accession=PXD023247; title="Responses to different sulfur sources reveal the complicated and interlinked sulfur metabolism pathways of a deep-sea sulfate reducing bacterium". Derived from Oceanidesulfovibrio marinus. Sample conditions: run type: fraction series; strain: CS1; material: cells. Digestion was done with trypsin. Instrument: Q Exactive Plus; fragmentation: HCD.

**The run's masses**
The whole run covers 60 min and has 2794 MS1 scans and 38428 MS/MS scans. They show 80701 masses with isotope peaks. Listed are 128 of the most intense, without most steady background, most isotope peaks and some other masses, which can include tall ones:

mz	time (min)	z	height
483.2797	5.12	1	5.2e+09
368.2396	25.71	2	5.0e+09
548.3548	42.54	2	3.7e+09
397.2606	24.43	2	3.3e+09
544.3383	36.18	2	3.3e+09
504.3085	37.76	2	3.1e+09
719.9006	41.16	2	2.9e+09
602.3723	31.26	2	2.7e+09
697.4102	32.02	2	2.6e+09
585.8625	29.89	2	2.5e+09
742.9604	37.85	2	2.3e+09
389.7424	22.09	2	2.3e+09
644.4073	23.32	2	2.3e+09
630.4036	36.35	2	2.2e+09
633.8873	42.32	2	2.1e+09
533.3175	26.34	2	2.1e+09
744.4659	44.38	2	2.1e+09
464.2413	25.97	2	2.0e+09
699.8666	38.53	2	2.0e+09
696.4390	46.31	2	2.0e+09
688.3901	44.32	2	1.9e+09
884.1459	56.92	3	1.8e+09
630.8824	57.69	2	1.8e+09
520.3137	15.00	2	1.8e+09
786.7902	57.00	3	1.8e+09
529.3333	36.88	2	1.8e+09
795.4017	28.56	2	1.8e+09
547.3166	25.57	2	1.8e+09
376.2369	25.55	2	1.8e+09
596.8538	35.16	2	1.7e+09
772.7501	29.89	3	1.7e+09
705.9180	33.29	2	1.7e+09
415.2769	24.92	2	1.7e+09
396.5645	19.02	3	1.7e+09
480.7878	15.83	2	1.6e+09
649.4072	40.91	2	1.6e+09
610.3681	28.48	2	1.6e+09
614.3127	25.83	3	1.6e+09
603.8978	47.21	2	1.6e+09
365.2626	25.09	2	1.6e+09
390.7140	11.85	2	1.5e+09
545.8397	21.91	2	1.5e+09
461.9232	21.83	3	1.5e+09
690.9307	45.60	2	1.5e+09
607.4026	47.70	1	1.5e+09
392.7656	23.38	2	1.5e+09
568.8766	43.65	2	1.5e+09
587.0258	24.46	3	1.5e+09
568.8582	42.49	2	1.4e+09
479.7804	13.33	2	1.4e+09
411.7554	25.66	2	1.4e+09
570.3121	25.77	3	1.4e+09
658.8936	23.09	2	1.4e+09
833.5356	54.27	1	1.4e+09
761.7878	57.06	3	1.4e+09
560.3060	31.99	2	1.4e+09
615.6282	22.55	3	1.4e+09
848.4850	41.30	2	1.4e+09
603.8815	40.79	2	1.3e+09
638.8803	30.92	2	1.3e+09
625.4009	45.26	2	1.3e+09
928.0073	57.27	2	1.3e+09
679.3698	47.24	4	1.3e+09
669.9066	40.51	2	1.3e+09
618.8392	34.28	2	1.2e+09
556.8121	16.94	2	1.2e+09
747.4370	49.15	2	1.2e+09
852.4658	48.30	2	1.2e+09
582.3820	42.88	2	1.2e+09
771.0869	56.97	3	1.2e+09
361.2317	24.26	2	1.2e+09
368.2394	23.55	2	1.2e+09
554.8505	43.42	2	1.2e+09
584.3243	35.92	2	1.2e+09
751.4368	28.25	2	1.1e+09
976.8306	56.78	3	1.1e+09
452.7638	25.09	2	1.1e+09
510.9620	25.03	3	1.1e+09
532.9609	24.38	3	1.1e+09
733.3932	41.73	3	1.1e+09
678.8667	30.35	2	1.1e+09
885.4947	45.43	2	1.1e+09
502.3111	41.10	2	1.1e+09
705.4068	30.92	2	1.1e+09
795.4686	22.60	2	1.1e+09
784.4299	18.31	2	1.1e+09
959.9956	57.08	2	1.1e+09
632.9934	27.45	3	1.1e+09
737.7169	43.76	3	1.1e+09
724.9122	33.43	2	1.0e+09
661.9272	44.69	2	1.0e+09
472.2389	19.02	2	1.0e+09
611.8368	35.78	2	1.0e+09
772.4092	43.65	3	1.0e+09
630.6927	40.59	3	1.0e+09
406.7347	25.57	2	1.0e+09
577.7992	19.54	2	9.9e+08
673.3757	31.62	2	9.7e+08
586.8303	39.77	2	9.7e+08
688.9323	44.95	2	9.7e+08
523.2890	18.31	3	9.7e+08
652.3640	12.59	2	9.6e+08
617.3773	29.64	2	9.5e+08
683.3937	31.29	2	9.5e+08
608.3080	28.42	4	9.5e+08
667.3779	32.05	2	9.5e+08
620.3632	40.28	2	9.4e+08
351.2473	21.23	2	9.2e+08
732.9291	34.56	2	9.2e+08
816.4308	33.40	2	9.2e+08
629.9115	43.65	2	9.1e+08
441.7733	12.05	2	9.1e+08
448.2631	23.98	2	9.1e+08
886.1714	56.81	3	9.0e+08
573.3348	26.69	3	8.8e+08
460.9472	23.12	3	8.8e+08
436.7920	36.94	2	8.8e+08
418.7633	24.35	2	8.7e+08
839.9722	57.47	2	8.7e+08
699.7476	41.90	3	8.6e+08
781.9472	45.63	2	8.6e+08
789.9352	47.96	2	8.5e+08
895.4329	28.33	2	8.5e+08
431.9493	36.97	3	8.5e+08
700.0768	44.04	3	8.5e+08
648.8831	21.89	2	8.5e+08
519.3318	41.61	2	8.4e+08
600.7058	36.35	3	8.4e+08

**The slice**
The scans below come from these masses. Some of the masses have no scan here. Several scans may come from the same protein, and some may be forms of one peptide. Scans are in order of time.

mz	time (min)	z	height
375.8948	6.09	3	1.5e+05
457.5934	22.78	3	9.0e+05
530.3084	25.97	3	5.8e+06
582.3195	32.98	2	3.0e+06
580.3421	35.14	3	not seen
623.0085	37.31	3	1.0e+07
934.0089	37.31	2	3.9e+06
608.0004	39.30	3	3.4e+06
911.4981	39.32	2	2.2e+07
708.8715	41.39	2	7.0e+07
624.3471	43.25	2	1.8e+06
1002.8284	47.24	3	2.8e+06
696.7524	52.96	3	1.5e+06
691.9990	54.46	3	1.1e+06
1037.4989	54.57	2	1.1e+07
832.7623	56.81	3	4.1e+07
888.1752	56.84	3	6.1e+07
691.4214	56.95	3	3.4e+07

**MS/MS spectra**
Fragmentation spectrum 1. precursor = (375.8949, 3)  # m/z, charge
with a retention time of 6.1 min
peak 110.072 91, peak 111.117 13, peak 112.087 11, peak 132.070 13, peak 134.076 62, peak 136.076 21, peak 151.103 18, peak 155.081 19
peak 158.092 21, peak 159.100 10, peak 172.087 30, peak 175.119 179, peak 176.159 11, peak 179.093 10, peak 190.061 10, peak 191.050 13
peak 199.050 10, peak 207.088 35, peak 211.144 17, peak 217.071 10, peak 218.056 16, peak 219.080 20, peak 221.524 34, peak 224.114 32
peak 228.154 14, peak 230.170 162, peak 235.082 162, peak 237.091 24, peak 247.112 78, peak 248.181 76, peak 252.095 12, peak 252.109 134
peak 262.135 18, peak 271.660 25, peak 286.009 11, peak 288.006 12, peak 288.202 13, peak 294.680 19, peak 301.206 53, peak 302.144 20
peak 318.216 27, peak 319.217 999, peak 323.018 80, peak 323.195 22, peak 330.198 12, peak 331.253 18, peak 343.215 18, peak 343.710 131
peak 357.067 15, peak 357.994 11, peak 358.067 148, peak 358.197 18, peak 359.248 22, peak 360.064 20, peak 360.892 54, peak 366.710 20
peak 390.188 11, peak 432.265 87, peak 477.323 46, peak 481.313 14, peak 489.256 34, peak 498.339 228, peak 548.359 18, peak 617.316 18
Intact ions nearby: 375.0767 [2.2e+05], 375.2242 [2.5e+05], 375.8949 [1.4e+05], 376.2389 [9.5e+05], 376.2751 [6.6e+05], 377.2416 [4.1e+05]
Call: none found

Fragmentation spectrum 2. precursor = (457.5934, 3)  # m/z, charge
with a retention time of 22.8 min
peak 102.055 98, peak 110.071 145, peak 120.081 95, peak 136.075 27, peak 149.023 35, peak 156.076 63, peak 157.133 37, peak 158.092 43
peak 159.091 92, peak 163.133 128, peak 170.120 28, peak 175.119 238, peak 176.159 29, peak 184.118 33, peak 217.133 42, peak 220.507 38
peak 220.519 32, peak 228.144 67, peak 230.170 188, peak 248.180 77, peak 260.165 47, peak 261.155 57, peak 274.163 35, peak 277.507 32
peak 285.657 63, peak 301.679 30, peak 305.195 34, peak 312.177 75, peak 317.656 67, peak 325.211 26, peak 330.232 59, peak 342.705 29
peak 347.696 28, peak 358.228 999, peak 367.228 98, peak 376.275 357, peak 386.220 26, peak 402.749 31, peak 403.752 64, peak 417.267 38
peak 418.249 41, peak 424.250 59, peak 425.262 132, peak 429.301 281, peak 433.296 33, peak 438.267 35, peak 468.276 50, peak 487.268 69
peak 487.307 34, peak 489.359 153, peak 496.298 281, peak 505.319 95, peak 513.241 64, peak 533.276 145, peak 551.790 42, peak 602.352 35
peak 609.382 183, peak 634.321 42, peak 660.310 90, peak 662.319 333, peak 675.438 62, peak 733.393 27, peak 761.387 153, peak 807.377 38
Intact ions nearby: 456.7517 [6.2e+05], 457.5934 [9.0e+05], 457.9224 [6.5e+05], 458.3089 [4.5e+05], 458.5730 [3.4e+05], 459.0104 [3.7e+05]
Call: [+229.1629]-STDEVLAIHR via the M+1 peak (99%)
From: Phosphoenolpyruvate synthase (DQK91_06945, A0A6P1ZK04)
Explained peaks: b4 662.319 | y4 496.298 | y1 175.119 | tag ion 230.170 | y5 609.382 | b5 761.387 | b3 533.276 | imm(H) 110.071 | y3 425.262 | imm(E) 102.055 | y2 312.177 | y1-NH3 158.092 | a4 634.321 | b2 418.249 | y5²⁺ 305.195 | a5 733.393

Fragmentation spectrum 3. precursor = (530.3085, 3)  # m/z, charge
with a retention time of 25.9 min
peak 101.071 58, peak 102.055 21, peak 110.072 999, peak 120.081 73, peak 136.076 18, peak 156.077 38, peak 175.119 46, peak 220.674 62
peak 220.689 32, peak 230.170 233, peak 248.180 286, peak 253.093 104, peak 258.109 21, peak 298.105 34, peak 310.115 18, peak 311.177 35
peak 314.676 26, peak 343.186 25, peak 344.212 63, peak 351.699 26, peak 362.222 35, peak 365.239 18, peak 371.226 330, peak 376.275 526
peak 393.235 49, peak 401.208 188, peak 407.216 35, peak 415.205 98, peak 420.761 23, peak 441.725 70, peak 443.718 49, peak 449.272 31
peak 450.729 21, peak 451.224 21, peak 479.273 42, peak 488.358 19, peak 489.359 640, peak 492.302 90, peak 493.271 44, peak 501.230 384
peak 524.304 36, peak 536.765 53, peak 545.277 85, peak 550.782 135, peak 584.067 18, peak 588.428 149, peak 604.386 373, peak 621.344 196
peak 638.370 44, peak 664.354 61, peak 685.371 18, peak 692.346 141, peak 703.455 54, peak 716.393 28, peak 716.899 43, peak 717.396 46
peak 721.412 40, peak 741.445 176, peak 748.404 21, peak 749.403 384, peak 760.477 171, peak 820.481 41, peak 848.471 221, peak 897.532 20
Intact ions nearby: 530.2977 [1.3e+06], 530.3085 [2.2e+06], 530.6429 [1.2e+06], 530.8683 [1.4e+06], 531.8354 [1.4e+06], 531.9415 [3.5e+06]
Call: [+229.1629]-YVEQVHN[+0.9840]LK[+229.1629] (99%)
From: Phosphoenolpyruvate synthase (DQK91_06945, A0A6P1ZK04)
Explained peaks: imm(H) 110.072 | y2 489.359 | y1 376.275 | b4 749.403 | y3 604.386 | y4²⁺ 371.226 | tag ion 230.170 | b5 848.471 | b3 621.344 | y4 741.445 | b7²⁺ 550.782 | HN[+0.9840] internal 253.093 | b2 492.302 | imm(Q) 101.071 | b1 393.235 | b6²⁺ 493.271 | a5 820.481 | a4 721.412 | precursor-H2O³⁺ 524.304 | y5²⁺ 420.761 | EQ internal 258.109 | imm(E) 102.055 | a1 365.239 | imm(Y) 136.076

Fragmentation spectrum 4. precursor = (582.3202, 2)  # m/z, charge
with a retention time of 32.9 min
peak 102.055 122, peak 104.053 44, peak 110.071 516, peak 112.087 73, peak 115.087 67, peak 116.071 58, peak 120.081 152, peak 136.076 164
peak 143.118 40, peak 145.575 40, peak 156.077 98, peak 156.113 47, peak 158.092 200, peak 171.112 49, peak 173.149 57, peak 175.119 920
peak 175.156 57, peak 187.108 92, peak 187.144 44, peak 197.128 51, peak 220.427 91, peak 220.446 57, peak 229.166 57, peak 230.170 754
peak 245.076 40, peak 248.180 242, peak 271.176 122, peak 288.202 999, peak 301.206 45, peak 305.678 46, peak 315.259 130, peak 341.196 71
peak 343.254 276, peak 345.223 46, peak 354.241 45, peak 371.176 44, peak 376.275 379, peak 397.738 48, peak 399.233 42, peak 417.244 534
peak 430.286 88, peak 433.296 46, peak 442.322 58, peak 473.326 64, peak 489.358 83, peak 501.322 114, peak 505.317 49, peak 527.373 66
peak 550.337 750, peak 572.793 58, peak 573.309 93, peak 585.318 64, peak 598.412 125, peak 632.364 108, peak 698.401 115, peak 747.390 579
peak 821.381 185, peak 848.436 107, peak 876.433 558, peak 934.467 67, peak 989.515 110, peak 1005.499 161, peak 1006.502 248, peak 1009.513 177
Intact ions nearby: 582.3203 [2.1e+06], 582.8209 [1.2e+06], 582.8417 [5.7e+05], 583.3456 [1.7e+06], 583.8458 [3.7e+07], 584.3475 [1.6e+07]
Call: [+229.1629]-LSAMDELR (99%)
From: Phosphoenolpyruvate synthase (DQK91_06945, A0A6P1ZK04)
Explained peaks: y2 288.202 | y1 175.119 | tag ion 230.170 | b5 747.390 | b6 876.433 | y3 417.244 | b1 343.254 | y1-NH3 158.092 | y7 821.381 | a1 315.259 | y2-NH3 271.176 | imm(E) 102.055 | b3 501.322 | b7 989.515 | b4 632.364 | a6 848.436 | precursor-H2O²⁺ 573.309 | b2 430.286 | imm(R-NH3) 112.087 | a3 473.326 | imm(M) 104.053 | y3-H2O 399.233 | DE internal 245.076

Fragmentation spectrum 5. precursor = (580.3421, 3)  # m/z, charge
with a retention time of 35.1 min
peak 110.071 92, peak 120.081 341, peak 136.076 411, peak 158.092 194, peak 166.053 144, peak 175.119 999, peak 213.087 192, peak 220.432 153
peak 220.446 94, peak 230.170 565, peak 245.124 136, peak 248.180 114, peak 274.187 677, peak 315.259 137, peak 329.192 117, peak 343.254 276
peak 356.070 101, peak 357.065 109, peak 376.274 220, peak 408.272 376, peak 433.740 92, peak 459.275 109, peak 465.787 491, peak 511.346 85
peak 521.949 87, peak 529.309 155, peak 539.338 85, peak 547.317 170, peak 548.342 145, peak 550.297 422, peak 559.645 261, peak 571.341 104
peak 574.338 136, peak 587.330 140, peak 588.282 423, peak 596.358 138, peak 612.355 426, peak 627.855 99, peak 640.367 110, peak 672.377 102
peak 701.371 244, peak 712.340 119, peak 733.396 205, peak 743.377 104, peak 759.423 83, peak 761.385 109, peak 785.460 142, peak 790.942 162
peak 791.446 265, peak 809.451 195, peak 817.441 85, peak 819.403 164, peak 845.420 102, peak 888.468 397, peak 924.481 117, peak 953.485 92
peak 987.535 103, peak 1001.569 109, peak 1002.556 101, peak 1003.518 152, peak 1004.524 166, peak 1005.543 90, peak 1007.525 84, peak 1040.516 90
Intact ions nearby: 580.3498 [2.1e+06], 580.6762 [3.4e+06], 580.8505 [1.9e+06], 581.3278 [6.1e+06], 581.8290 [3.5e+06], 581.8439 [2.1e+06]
Call: [+229.1629]-K[+229.1629]LDDYVSLATR (99%)
From: Phosphoenolpyruvate synthase (DQK91_06945, A0A6P1ZK04)
Explained peaks: y1 175.119 | tag ion 230.170 | b4²⁺ 465.787 | imm(Y) 136.076 | b3²⁺ 408.272 | y7-H2O 791.446 | y7 809.451 | y1-NH3 158.092 | y5 547.317 | y5-H2O 529.309 | precursor-H2O³⁺ 574.338 | y3-H2O 329.192 | y8 924.481 | b7²⁺ 640.367
Likely also present: [+229.1629]-DENISGYGFTVGPR, charge 3, m/z 580.96; its peaks: b3 588.282 | y7 733.396 | b6 845.420 | y9 953.485 | y10 1040.516

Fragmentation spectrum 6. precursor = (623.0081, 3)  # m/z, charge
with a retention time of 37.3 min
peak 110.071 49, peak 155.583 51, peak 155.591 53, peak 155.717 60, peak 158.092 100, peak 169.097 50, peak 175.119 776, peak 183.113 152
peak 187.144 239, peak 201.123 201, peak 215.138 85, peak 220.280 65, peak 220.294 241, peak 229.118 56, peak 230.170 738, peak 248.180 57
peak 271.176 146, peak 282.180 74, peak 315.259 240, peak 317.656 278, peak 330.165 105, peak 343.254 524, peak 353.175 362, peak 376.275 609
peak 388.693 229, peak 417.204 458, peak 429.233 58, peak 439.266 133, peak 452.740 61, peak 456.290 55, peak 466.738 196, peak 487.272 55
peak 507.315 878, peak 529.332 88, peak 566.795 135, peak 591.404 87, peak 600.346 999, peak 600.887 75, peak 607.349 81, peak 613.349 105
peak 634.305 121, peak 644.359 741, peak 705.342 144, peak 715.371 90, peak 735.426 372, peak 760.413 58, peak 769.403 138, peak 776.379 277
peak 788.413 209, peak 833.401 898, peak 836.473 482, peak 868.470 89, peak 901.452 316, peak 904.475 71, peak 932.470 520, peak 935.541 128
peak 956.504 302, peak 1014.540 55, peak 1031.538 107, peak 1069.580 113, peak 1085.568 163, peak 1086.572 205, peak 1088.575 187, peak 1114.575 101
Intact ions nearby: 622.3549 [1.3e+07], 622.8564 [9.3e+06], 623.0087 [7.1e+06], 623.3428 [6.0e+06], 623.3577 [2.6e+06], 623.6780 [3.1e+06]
Call: [+229.1629]-EQM[+15.9949]AAGVVTLDMK[+229.1629] (99%)
From: Phosphoenolpyruvate synthase (DQK91_06945, A0A6P1ZK04)
Explained peaks: b6 833.401 | y2 507.315 | tag ion 230.170 | y1 376.275 | b7 932.470 | y5 836.473 | y4 735.426 | b5 776.379 | b4 705.342 | b6-CH4SO 769.403 | y6 935.541 | b3 634.305 | b8 1031.538 | TLD internal 330.165 | b9-H2O 1114.575 | b7-CH4SO 868.470 | a7 904.475 | VTLD internal 429.233 | b2 487.272
Likely also present: [+229.1629]-LWDGSPAIR, charge 2, m/z 622.35; its peaks: y1 175.119 | y4 456.290 | b2 529.332 | y6 600.346 | b3 644.359 | y7 715.371 | b5 788.413 | y8 901.452 | b7 956.504 | b8 1069.580

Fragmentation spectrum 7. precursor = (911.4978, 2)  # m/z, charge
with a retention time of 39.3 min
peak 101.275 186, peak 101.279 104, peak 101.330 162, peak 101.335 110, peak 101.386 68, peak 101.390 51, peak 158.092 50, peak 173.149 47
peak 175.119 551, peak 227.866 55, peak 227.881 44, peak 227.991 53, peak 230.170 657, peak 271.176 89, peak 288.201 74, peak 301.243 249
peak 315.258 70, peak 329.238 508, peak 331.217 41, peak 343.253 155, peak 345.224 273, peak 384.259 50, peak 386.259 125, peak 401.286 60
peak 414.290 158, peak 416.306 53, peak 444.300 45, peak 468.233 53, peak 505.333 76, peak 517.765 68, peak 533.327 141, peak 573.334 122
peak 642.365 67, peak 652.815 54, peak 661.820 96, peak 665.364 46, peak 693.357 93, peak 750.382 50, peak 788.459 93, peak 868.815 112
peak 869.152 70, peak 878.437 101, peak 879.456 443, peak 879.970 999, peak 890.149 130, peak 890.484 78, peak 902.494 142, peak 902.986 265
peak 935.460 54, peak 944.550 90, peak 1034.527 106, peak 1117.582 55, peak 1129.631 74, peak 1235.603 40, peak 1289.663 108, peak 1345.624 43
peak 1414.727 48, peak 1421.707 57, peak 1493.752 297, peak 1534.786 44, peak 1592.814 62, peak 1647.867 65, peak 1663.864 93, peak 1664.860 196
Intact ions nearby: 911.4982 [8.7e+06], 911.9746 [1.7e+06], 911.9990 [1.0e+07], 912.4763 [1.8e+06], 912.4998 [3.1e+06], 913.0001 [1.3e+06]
Call: [+229.1629]-VGFC[+57.0215]GQGVSNSVILR (99%)
From: Phosphoenolpyruvate synthase (DQK91_06945, A0A6P1ZK04)
Explained peaks: tag ion 230.170 | y1 175.119 | b1 329.238 | y14 1493.752 | precursor-NH3²⁺ 902.986 | a1 301.243 | precursor-H2O²⁺ 902.494 | b3 533.327 | b2 386.259 | y12 1289.663 | b8 1034.527 | b6 878.437 | b4 693.357 | y7 788.459 | y9 944.550 | y2-NH3 271.176 | a3 505.333 | y11 1129.631 | y2 288.201 | b14 1647.867 | y3 401.286 | b12 1421.707 | b7 935.460 | b5 750.382 | y3-NH3 384.259 | y1-NH3 158.092 | a4 665.364 | b13 1534.786 | b10 1235.603

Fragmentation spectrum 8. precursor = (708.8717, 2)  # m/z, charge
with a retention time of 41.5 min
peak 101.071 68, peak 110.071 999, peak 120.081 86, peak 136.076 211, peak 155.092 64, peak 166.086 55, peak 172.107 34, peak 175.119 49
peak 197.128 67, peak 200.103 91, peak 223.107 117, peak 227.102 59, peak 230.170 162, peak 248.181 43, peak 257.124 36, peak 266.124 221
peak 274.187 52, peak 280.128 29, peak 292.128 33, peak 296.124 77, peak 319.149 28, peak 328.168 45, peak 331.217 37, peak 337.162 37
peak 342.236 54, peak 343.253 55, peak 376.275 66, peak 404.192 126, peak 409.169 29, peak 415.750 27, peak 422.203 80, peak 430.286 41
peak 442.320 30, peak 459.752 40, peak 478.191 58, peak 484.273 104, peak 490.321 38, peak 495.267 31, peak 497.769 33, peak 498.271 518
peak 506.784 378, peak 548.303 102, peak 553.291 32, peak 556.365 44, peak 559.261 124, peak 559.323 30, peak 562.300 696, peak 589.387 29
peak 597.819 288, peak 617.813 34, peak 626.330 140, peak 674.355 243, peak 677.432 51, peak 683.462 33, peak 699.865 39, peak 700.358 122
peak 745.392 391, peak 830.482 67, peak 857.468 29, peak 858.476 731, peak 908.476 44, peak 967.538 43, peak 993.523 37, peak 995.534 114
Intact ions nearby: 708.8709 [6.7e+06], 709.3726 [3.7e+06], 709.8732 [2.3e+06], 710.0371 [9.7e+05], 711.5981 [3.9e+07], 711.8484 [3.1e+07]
Call: [+229.1629]-TVEDALHQAGF (99%)
From: Phosphoenolpyruvate synthase (DQK91_06945, A0A6P1ZK04)
Explained peaks: imm(H) 110.071 | b6 858.476 | b8²⁺ 562.300 | b7²⁺ 498.271 | b5 745.392 | b9²⁺ 597.819 | b4 674.355 | HQ internal 266.124 | tag ion 230.170 | b10²⁺ 626.330 | y4-H2O 404.192 | y5 559.261 | precursor-NH3²⁺ 700.358 | y2 223.107 | b7 995.534 | QA internal 200.103 | imm(F) 120.081 | y4 422.203 | imm(Q) 101.071 | a6 830.482 | y1 166.086 | a7 967.538 | b2 430.286 | precursor-H2O²⁺ 699.865 | HQA internal 337.162 | b1 331.217 | QAG internal 257.124 | QA-CO internal 172.107 | b10-NH3²⁺ 617.813 | b8-H2O²⁺ 553.291 | b3 559.323

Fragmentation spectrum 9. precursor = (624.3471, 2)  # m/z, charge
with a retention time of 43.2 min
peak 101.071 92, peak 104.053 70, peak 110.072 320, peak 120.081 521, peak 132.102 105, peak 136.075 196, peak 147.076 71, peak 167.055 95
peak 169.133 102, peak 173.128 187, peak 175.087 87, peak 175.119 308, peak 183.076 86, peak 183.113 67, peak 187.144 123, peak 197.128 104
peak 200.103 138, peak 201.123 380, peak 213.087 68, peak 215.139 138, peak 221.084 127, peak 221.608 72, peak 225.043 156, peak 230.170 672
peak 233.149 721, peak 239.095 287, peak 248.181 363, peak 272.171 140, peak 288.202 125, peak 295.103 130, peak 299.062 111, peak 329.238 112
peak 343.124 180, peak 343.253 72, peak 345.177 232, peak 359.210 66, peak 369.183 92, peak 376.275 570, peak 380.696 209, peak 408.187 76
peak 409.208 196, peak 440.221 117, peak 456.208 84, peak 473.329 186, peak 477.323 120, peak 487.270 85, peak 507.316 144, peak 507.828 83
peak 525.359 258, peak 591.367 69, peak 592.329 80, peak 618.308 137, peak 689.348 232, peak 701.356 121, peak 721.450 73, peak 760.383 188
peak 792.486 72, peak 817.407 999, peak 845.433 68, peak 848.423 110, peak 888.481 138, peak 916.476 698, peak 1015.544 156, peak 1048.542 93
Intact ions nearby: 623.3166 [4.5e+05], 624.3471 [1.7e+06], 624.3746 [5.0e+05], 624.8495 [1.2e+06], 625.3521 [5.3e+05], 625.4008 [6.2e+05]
Call: [+229.1629]-EQMAAGVVTL (99%)
From: Phosphoenolpyruvate synthase (DQK91_06945, A0A6P1ZK04)
Explained peaks: b6 817.407 | y2 233.149 | b7 916.476 | tag ion 230.170 | b4 689.348 | b5 760.383 | b8 1015.544 | a7 888.481 | AAG internal 200.103 | y2-H2O 215.139 | b3 618.308 | y1 132.102 | imm(Q) 101.071 | b2 487.270 | imm(M) 104.053 | b1 359.210

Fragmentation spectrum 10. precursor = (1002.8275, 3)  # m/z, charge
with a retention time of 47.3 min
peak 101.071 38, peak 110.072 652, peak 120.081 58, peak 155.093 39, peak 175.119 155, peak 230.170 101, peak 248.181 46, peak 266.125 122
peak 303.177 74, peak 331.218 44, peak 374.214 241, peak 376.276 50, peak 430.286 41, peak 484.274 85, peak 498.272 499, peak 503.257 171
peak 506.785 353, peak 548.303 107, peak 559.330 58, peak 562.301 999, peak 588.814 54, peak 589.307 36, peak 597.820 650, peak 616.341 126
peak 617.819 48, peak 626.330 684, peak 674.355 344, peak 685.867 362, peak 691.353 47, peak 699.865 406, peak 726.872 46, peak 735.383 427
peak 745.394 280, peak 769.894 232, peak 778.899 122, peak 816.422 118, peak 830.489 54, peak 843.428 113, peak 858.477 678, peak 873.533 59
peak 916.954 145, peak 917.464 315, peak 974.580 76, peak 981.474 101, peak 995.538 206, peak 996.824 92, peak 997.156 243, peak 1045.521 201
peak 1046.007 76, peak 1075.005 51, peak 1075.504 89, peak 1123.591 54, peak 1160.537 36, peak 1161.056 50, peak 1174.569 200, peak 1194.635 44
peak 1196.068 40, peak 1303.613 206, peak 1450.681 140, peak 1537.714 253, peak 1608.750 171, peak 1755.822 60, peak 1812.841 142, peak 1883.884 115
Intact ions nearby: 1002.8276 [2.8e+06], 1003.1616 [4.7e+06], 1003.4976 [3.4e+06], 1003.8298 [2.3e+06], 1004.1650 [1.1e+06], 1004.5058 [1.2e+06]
Against scan 8, this peptide measures about 1589.73 Da heavier. Shared peaks include that scan's b4, b5, b6, b7, b7²⁺, b8²⁺, b9²⁺ and b10²⁺. Moved by the same mass: that scan's y1 to 1755.822 (y15 here), y2 to 1812.841 (y16 here).
Call: [+229.1629]-TVEDALHQAGFASFEEQTEALEAQR (99%)
From: Phosphoenolpyruvate synthase (DQK91_06945, A0A6P1ZK04)
Explained peaks: b8²⁺ 562.301 | b10²⁺ 626.330 | b6 858.477 | imm(H) 110.072 | b9²⁺ 597.820 | b7²⁺ 498.272 | b12²⁺ 735.383 | b11²⁺ 699.865 | b4 674.355 | y8 917.464 | b5 745.394 | y13 1537.714 | precursor-NH3³⁺ 997.156 | y3 374.214 | b13-H2O²⁺ 769.894 | b7 995.538 | y11 1303.613 | y9 1045.521 | y10 1174.569 | y4 503.257 | y14 1608.750 | y1 175.119 | b15²⁺ 916.954 | y16 1812.841 | y12 1450.681 | y5 616.341 | HQ internal 266.125 | b13²⁺ 778.899 | y7 816.422 | y17 1883.884 | b14-H2O²⁺ 843.428 | tag ion 230.170 | b16²⁺ 981.474 | precursor-H2O³⁺ 996.824 | y19²⁺+i 1075.504 | y2 303.177 | y15 1755.822 | b3 559.330 | imm(F) 120.081 | b9-H2O²⁺ 588.814 | b8 1123.591 | y19²⁺ 1075.005 | b10-NH3²⁺ 617.819 | b11-NH3²⁺ 691.353 | b12-NH3²⁺ 726.872 | b1 331.218 | b9 1194.635 | b2 430.286 | b20²⁺ 1196.068 | imm(Q) 101.071 | b9-NH3²⁺ 589.307

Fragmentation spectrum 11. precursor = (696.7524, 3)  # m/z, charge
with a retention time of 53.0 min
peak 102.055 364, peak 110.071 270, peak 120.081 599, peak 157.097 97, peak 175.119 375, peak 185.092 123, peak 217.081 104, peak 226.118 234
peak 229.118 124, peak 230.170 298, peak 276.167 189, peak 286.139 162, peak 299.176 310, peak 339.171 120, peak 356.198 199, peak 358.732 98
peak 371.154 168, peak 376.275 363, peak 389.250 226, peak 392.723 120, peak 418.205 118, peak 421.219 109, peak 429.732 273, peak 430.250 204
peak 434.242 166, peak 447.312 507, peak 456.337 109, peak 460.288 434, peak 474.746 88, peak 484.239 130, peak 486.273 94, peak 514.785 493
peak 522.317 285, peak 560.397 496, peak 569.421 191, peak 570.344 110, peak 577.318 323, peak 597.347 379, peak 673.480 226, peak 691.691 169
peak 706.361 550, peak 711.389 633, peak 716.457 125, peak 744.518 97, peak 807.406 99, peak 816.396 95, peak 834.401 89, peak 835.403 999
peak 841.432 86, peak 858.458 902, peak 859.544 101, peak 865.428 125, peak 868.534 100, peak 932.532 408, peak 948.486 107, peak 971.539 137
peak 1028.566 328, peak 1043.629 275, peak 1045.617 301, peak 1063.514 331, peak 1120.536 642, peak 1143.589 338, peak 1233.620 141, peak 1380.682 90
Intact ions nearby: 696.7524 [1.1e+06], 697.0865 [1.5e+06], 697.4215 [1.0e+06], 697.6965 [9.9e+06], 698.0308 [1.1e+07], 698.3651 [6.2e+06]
Call: [+229.1629]-IILM[+15.9949]SEIPSN[+0.9840]AILAK[+229.1629] (98%)
From: Phosphoenolpyruvate synthase (DQK91_06945, A0A6P1ZK04)
Explained peaks: y2 447.312 | y3 560.397 | b6 932.532 | imm(E) 102.055 | y1 376.275 | b7 1045.617 | tag ion 230.170 | y8²⁺ 522.317 | y8 1043.629 | y4 673.480 | b3 569.421 | PSN[+0.9840]A internal 371.154 | PSN[+0.9840]AI internal 484.239 | b4 716.457 | y9-NH3²⁺ 570.344 | b2 456.337 | y6 859.544 | b6-CH4SO 868.534 | y5 744.518

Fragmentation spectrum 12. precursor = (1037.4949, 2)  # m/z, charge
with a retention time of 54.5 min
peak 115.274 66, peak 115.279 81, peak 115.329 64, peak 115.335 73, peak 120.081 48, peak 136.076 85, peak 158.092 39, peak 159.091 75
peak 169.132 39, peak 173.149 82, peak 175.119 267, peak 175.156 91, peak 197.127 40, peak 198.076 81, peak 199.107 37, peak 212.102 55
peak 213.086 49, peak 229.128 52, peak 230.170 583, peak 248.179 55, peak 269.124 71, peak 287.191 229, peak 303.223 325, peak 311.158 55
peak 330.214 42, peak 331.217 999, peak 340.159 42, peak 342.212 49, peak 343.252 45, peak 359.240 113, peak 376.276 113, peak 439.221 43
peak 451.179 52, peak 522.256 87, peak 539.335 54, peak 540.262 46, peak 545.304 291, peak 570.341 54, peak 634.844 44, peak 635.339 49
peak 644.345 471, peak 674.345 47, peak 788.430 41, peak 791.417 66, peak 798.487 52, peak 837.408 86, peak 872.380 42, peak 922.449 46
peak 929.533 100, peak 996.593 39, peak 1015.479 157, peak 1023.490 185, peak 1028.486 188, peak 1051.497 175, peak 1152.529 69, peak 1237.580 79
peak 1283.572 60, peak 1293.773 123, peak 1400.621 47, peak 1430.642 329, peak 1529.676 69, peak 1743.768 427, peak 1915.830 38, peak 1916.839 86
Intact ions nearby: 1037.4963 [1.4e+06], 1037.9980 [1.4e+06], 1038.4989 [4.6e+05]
Call: [+229.1629]-TPTDFMEWYEGELAR (99%)
From: Phosphoenolpyruvate synthase (DQK91_06945, A0A6P1ZK04)
Explained peaks: b1 331.217 | tag ion 230.170 | b4 644.345 | y14 1743.768 | y11 1430.642 | a1 303.223 | y5 545.304 | y1 175.119 | precursor-H2O²⁺ 1028.486 | y8 1023.490 | b7 1051.497 | y3 359.240 | y7 837.408 | imm(Y) 136.076 | b8 1237.580 | imm(W) 159.091 | y9 1152.529 | b10 1529.676 | b5 791.417 | y10 1283.572 | y2-NH3 229.128 | y3-NH3 342.212 | imm(F) 120.081 | y6 674.345 | b6 922.449 | y14²⁺ 872.380 | y1-NH3 158.092 | PT internal 199.107

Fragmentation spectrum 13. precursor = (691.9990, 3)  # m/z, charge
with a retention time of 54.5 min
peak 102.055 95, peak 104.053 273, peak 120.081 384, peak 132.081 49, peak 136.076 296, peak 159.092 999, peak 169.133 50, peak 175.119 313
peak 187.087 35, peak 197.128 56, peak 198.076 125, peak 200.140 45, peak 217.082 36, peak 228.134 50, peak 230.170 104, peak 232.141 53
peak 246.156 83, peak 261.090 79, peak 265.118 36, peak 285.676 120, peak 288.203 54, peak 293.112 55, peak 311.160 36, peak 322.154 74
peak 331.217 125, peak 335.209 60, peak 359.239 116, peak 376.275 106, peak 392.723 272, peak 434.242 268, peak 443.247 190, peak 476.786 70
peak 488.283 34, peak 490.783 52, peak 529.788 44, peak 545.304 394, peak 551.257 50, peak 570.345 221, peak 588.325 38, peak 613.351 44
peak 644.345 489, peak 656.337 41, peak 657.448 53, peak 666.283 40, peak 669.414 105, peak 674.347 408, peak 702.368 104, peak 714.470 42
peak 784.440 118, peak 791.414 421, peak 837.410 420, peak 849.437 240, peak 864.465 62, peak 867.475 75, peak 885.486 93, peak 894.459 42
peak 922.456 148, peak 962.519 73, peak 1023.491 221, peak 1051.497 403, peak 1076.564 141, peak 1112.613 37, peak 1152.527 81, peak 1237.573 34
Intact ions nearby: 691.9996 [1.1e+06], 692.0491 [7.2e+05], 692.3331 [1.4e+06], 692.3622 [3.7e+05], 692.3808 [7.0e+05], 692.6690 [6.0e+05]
The same neutral mass as scan 12, at another charge and at about the same time. Recurring here: scan 12's b8, y1, y3, y5, y6, y7, y8 and y9.
Call: [+229.1629]-TPTDFMEWYEGELAR (99%)
From: Phosphoenolpyruvate synthase (DQK91_06945, A0A6P1ZK04)
Explained peaks: imm(W) 159.092 | b4 644.345 | b5 791.414 | y7 837.410 | y6 674.347 | b7 1051.497 | y5 545.304 | imm(F) 120.081 | y1 175.119 | imm(Y) 136.076 | imm(M) 104.053 | y8 1023.491 | b6 922.456 | b1 331.217 | y3 359.239 | tag ion 230.170 | imm(E) 102.055 | y2 246.156 | y9 1152.527 | ME internal 261.090 | YE internal 293.112 | a6 894.459 | y6-H2O 656.337 | TD internal 217.082 | YE-CO internal 265.118 | y4 488.283 | b8 1237.573

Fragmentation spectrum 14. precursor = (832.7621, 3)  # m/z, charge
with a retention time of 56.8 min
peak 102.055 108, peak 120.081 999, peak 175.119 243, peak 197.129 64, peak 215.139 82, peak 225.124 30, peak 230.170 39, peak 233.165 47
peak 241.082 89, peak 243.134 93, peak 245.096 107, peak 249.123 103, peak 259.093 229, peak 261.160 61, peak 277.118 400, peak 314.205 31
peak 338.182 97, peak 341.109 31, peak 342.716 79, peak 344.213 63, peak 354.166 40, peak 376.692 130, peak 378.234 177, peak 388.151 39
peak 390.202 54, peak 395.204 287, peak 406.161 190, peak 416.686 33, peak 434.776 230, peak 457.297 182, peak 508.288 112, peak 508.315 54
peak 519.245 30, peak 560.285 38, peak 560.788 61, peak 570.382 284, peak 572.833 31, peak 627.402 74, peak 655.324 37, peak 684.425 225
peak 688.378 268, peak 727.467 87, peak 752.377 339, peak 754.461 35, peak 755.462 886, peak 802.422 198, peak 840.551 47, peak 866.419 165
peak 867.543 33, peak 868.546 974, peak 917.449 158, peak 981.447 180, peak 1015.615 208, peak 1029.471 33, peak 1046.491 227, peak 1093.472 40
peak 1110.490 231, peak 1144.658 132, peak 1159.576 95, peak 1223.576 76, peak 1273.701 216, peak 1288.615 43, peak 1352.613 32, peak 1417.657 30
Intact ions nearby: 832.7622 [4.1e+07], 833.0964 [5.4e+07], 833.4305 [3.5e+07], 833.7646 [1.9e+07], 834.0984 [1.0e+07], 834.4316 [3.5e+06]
Call: [+229.1629]-NLIGGALFEEIEDNPM[+15.9949]LGYR (99%)
From: Phosphoenolpyruvate synthase (DQK91_06945, A0A6P1ZK04)
Explained peaks: imm(F) 120.081 | b7 868.546 | b6 755.462 | FE internal 277.118 | y6 752.377 | y3 395.204 | b3 570.382 | y6-CH4SO 688.378 | y1 175.119 | y9 1110.490 | EE internal 259.093 | y9-CH4SO 1046.491 | b5 684.425 | b10 1273.701 | b8 1015.615 | y7-CH4SO 802.422 | FEE internal 406.161 | b2 457.297 | y8 981.447 | y7 866.419 | y8-CH4SO 917.449 | b9 1144.658 | y6²⁺ 376.692 | y4 508.288 | imm(E) 102.055 | PM[+15.9949] internal 245.096 | FE-CO internal 249.123 | y2 338.182 | y10-CH4SO 1159.576 | EI internal 243.134 | EE-H2O internal 241.082 | a6 727.467 | EI-CO internal 215.139 | y10 1223.576 | b4 627.402 | b1 344.213 | LF internal 261.160 | LFE internal 390.202 | LF-CO internal 233.165 | a7 840.551 | y11-CH4SO 1288.615 | y9-NH3 1093.472 | tag ion 230.170 | FEE-H2O internal 388.151 | y5 655.324 | y11 1352.613 | LFEE internal 519.245 | y12-CH4SO 1417.657 | EI-H2O internal 225.124

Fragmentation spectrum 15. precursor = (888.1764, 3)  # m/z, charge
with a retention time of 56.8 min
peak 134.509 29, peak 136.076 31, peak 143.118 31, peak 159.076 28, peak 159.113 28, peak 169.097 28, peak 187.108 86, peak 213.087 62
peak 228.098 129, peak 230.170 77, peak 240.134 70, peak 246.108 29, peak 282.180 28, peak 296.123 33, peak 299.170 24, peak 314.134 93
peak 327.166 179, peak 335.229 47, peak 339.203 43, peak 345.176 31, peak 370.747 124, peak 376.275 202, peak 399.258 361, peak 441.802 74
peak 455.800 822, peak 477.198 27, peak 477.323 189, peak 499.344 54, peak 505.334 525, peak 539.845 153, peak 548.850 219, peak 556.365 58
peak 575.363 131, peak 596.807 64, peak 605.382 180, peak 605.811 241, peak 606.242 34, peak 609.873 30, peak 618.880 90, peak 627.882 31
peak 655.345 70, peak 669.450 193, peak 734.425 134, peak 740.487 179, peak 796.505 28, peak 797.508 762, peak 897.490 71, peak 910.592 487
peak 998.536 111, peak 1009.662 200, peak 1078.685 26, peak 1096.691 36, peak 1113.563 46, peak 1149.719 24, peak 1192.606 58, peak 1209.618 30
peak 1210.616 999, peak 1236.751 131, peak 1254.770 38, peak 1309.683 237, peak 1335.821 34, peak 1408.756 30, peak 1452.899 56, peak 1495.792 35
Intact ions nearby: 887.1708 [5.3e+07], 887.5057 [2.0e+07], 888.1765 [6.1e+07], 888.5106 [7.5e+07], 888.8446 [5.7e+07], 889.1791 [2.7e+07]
Call: [+229.1629]-GLVGIAGIVSASVVPDTYEQTK[+229.1629] (99%)
From: Phosphoenolpyruvate synthase (DQK91_06945, A0A6P1ZK04)
Explained peaks: y8 1210.616 | b7 797.508 | b8 910.592 | y8²⁺ 605.811 | y9 1309.683 | y1 376.275 | b9 1009.662 | b5 669.450 | y2 477.323 | y3 605.382 | b6 740.487 | y4 734.425 | b12-H2O 1236.751 | SAS-H2O internal 228.098 | y6 998.536 | PDT internal 314.134 | VS internal 187.108 | tag ion 230.170 | y5 897.490 | y9²⁺ 655.345 | y8-H2O²⁺ 596.807 | PD internal 213.087 | b4 556.365 | y8-H2O 1192.606 | b14 1452.899 | b3 499.344 | y7 1113.563 | b12 1254.770 | b10 1096.691 | y11 1495.792 | b13-H2O 1335.821 | PDTYE internal 606.242 | PDT-H2O internal 296.123 | imm(Y) 136.076 | VSAS internal 345.176 | y10 1408.756 | SAS internal 246.108 | VS-CO internal 159.113 | SA internal 159.076 | VS-H2O internal 169.097 | PDTY internal 477.198 | b10-H2O 1078.685 | GIAG internal 299.170 | b11-H2O 1149.719

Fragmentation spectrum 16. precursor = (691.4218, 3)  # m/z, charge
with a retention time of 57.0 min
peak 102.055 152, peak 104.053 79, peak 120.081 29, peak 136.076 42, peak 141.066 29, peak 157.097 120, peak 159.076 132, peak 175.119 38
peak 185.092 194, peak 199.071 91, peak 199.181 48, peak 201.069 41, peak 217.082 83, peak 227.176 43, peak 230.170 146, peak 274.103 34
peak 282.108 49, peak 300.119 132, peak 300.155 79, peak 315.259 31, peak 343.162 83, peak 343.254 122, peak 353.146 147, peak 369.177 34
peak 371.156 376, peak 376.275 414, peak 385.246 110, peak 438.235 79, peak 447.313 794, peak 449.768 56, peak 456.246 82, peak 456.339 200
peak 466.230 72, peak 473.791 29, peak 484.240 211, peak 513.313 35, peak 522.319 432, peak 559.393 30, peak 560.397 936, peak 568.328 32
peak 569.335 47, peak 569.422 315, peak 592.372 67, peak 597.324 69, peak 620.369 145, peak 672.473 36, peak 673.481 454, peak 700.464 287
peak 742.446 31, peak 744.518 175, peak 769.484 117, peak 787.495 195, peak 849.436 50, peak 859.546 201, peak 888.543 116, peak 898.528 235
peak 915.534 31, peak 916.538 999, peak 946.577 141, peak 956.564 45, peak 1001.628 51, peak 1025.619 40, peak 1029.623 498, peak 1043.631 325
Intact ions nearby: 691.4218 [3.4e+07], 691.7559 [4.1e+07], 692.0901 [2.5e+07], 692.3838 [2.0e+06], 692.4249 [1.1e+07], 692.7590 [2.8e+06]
Relative to scan 11, the neutral mass is about 15.99 Da lighter. The peaks in common include scan 11's y1, y2, y3, y4, y5, y6, y8 and y8²⁺. Moved by the same mass: that scan's b4 to 700.464, b6 to 916.538, b7 to 1029.623.
Call: [+229.1629]-IILMSEIPSN[+0.9840]AILAK[+229.1629] (99%)
From: Phosphoenolpyruvate synthase (DQK91_06945, A0A6P1ZK04)
Explained peaks: b6 916.538 | y3 560.397 | y2 447.313 | b7 1029.623 | y4 673.481 | y8²⁺ 522.319 | y1 376.275 | PSN[+0.9840]A internal 371.156 | y8 1043.631 | b3 569.422 | b4 700.464 | b6-H2O 898.528 | PSN[+0.9840]AI internal 484.240 | y6 859.546 | b2 456.339 | b5 787.495 | PS internal 185.092 | y5 744.518 | imm(E) 102.055 | tag ion 230.170 | y7 946.577 | PSN[+0.9840] internal 300.119 | b1 343.254 | PS-CO internal 157.097 | b5-H2O 769.484 | a6 888.543 | SE-H2O internal 199.071 | SE internal 217.082 | N[+0.9840]AI internal 300.155 | imm(M) 104.053 | PSN[+0.9840]AIL internal 597.324 | a7 1001.628 | PSN[+0.9840]-H2O internal 282.108 | IL-CO internal 199.181 | IL internal 227.176 | y8-H2O 1025.619 | a4 672.473 | y8-H2O²⁺ 513.313 | SN[+0.9840]A internal 274.103 | a1 315.259 | y7²⁺ 473.791

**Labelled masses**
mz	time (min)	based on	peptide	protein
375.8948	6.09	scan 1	unknown	-
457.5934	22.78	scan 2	[+229.1629]-STDEVLAIHR via the M+1 peak	Phosphoenolpyruvate synthase (A0A6P1ZK04)
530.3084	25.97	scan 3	[+229.1629]-YVEQVHN[+0.9840]LK[+229.1629]	Phosphoenolpyruvate synthase (A0A6P1ZK04)
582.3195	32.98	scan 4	[+229.1629]-LSAMDELR	Phosphoenolpyruvate synthase (A0A6P1ZK04)
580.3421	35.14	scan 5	[+229.1629]-K[+229.1629]LDDYVSLATR	Phosphoenolpyruvate synthase (A0A6P1ZK04)
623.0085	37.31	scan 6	[+229.1629]-EQM[+15.9949]AAGVVTLDMK[+229.1629]	Phosphoenolpyruvate synthase (A0A6P1ZK04)
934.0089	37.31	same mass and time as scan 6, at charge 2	[+229.1629]-EQM[+15.9949]AAGVVTLDMK[+229.1629]	Phosphoenolpyruvate synthase (A0A6P1ZK04)
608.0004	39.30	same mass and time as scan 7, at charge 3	[+229.1629]-VGFC[+57.0215]GQGVSNSVILR	Phosphoenolpyruvate synthase (A0A6P1ZK04)
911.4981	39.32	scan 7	[+229.1629]-VGFC[+57.0215]GQGVSNSVILR	Phosphoenolpyruvate synthase (A0A6P1ZK04)
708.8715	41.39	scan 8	[+229.1629]-TVEDALHQAGF	Phosphoenolpyruvate synthase (A0A6P1ZK04)
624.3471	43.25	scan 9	[+229.1629]-EQMAAGVVTL	Phosphoenolpyruvate synthase (A0A6P1ZK04)
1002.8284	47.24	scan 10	[+229.1629]-TVEDALHQAGFASFEEQTEALEAQR	Phosphoenolpyruvate synthase (A0A6P1ZK04)
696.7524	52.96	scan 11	[+229.1629]-IILM[+15.9949]SEIPSN[+0.9840]AILAK[+229.1629]	Phosphoenolpyruvate synthase (A0A6P1ZK04)
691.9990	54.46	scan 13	[+229.1629]-TPTDFMEWYEGELAR	Phosphoenolpyruvate synthase (A0A6P1ZK04)
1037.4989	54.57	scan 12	[+229.1629]-TPTDFMEWYEGELAR	Phosphoenolpyruvate synthase (A0A6P1ZK04)
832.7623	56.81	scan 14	[+229.1629]-NLIGGALFEEIEDNPM[+15.9949]LGYR	Phosphoenolpyruvate synthase (A0A6P1ZK04)
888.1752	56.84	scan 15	[+229.1629]-GLVGIAGIVSASVVPDTYEQTK[+229.1629]	Phosphoenolpyruvate synthase (A0A6P1ZK04)
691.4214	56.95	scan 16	[+229.1629]-IILMSEIPSN[+0.9840]AILAK[+229.1629]	Phosphoenolpyruvate synthase (A0A6P1ZK04)

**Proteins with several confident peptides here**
- Scans 2, 3, 4, 5, 6, 7, 8, 9, 10, 11, 12, 13, 14, 15 and 16: 13 peptides of Phosphoenolpyruvate synthase (DQK91_06945, A0A6P1ZK04). These scans cover residues 674-686, 712-721, 729-739, 819-826, 882-901, 946-954, 962-976, 1035-1071, 1117-1131 and 1173-1197 of its 1201 residues.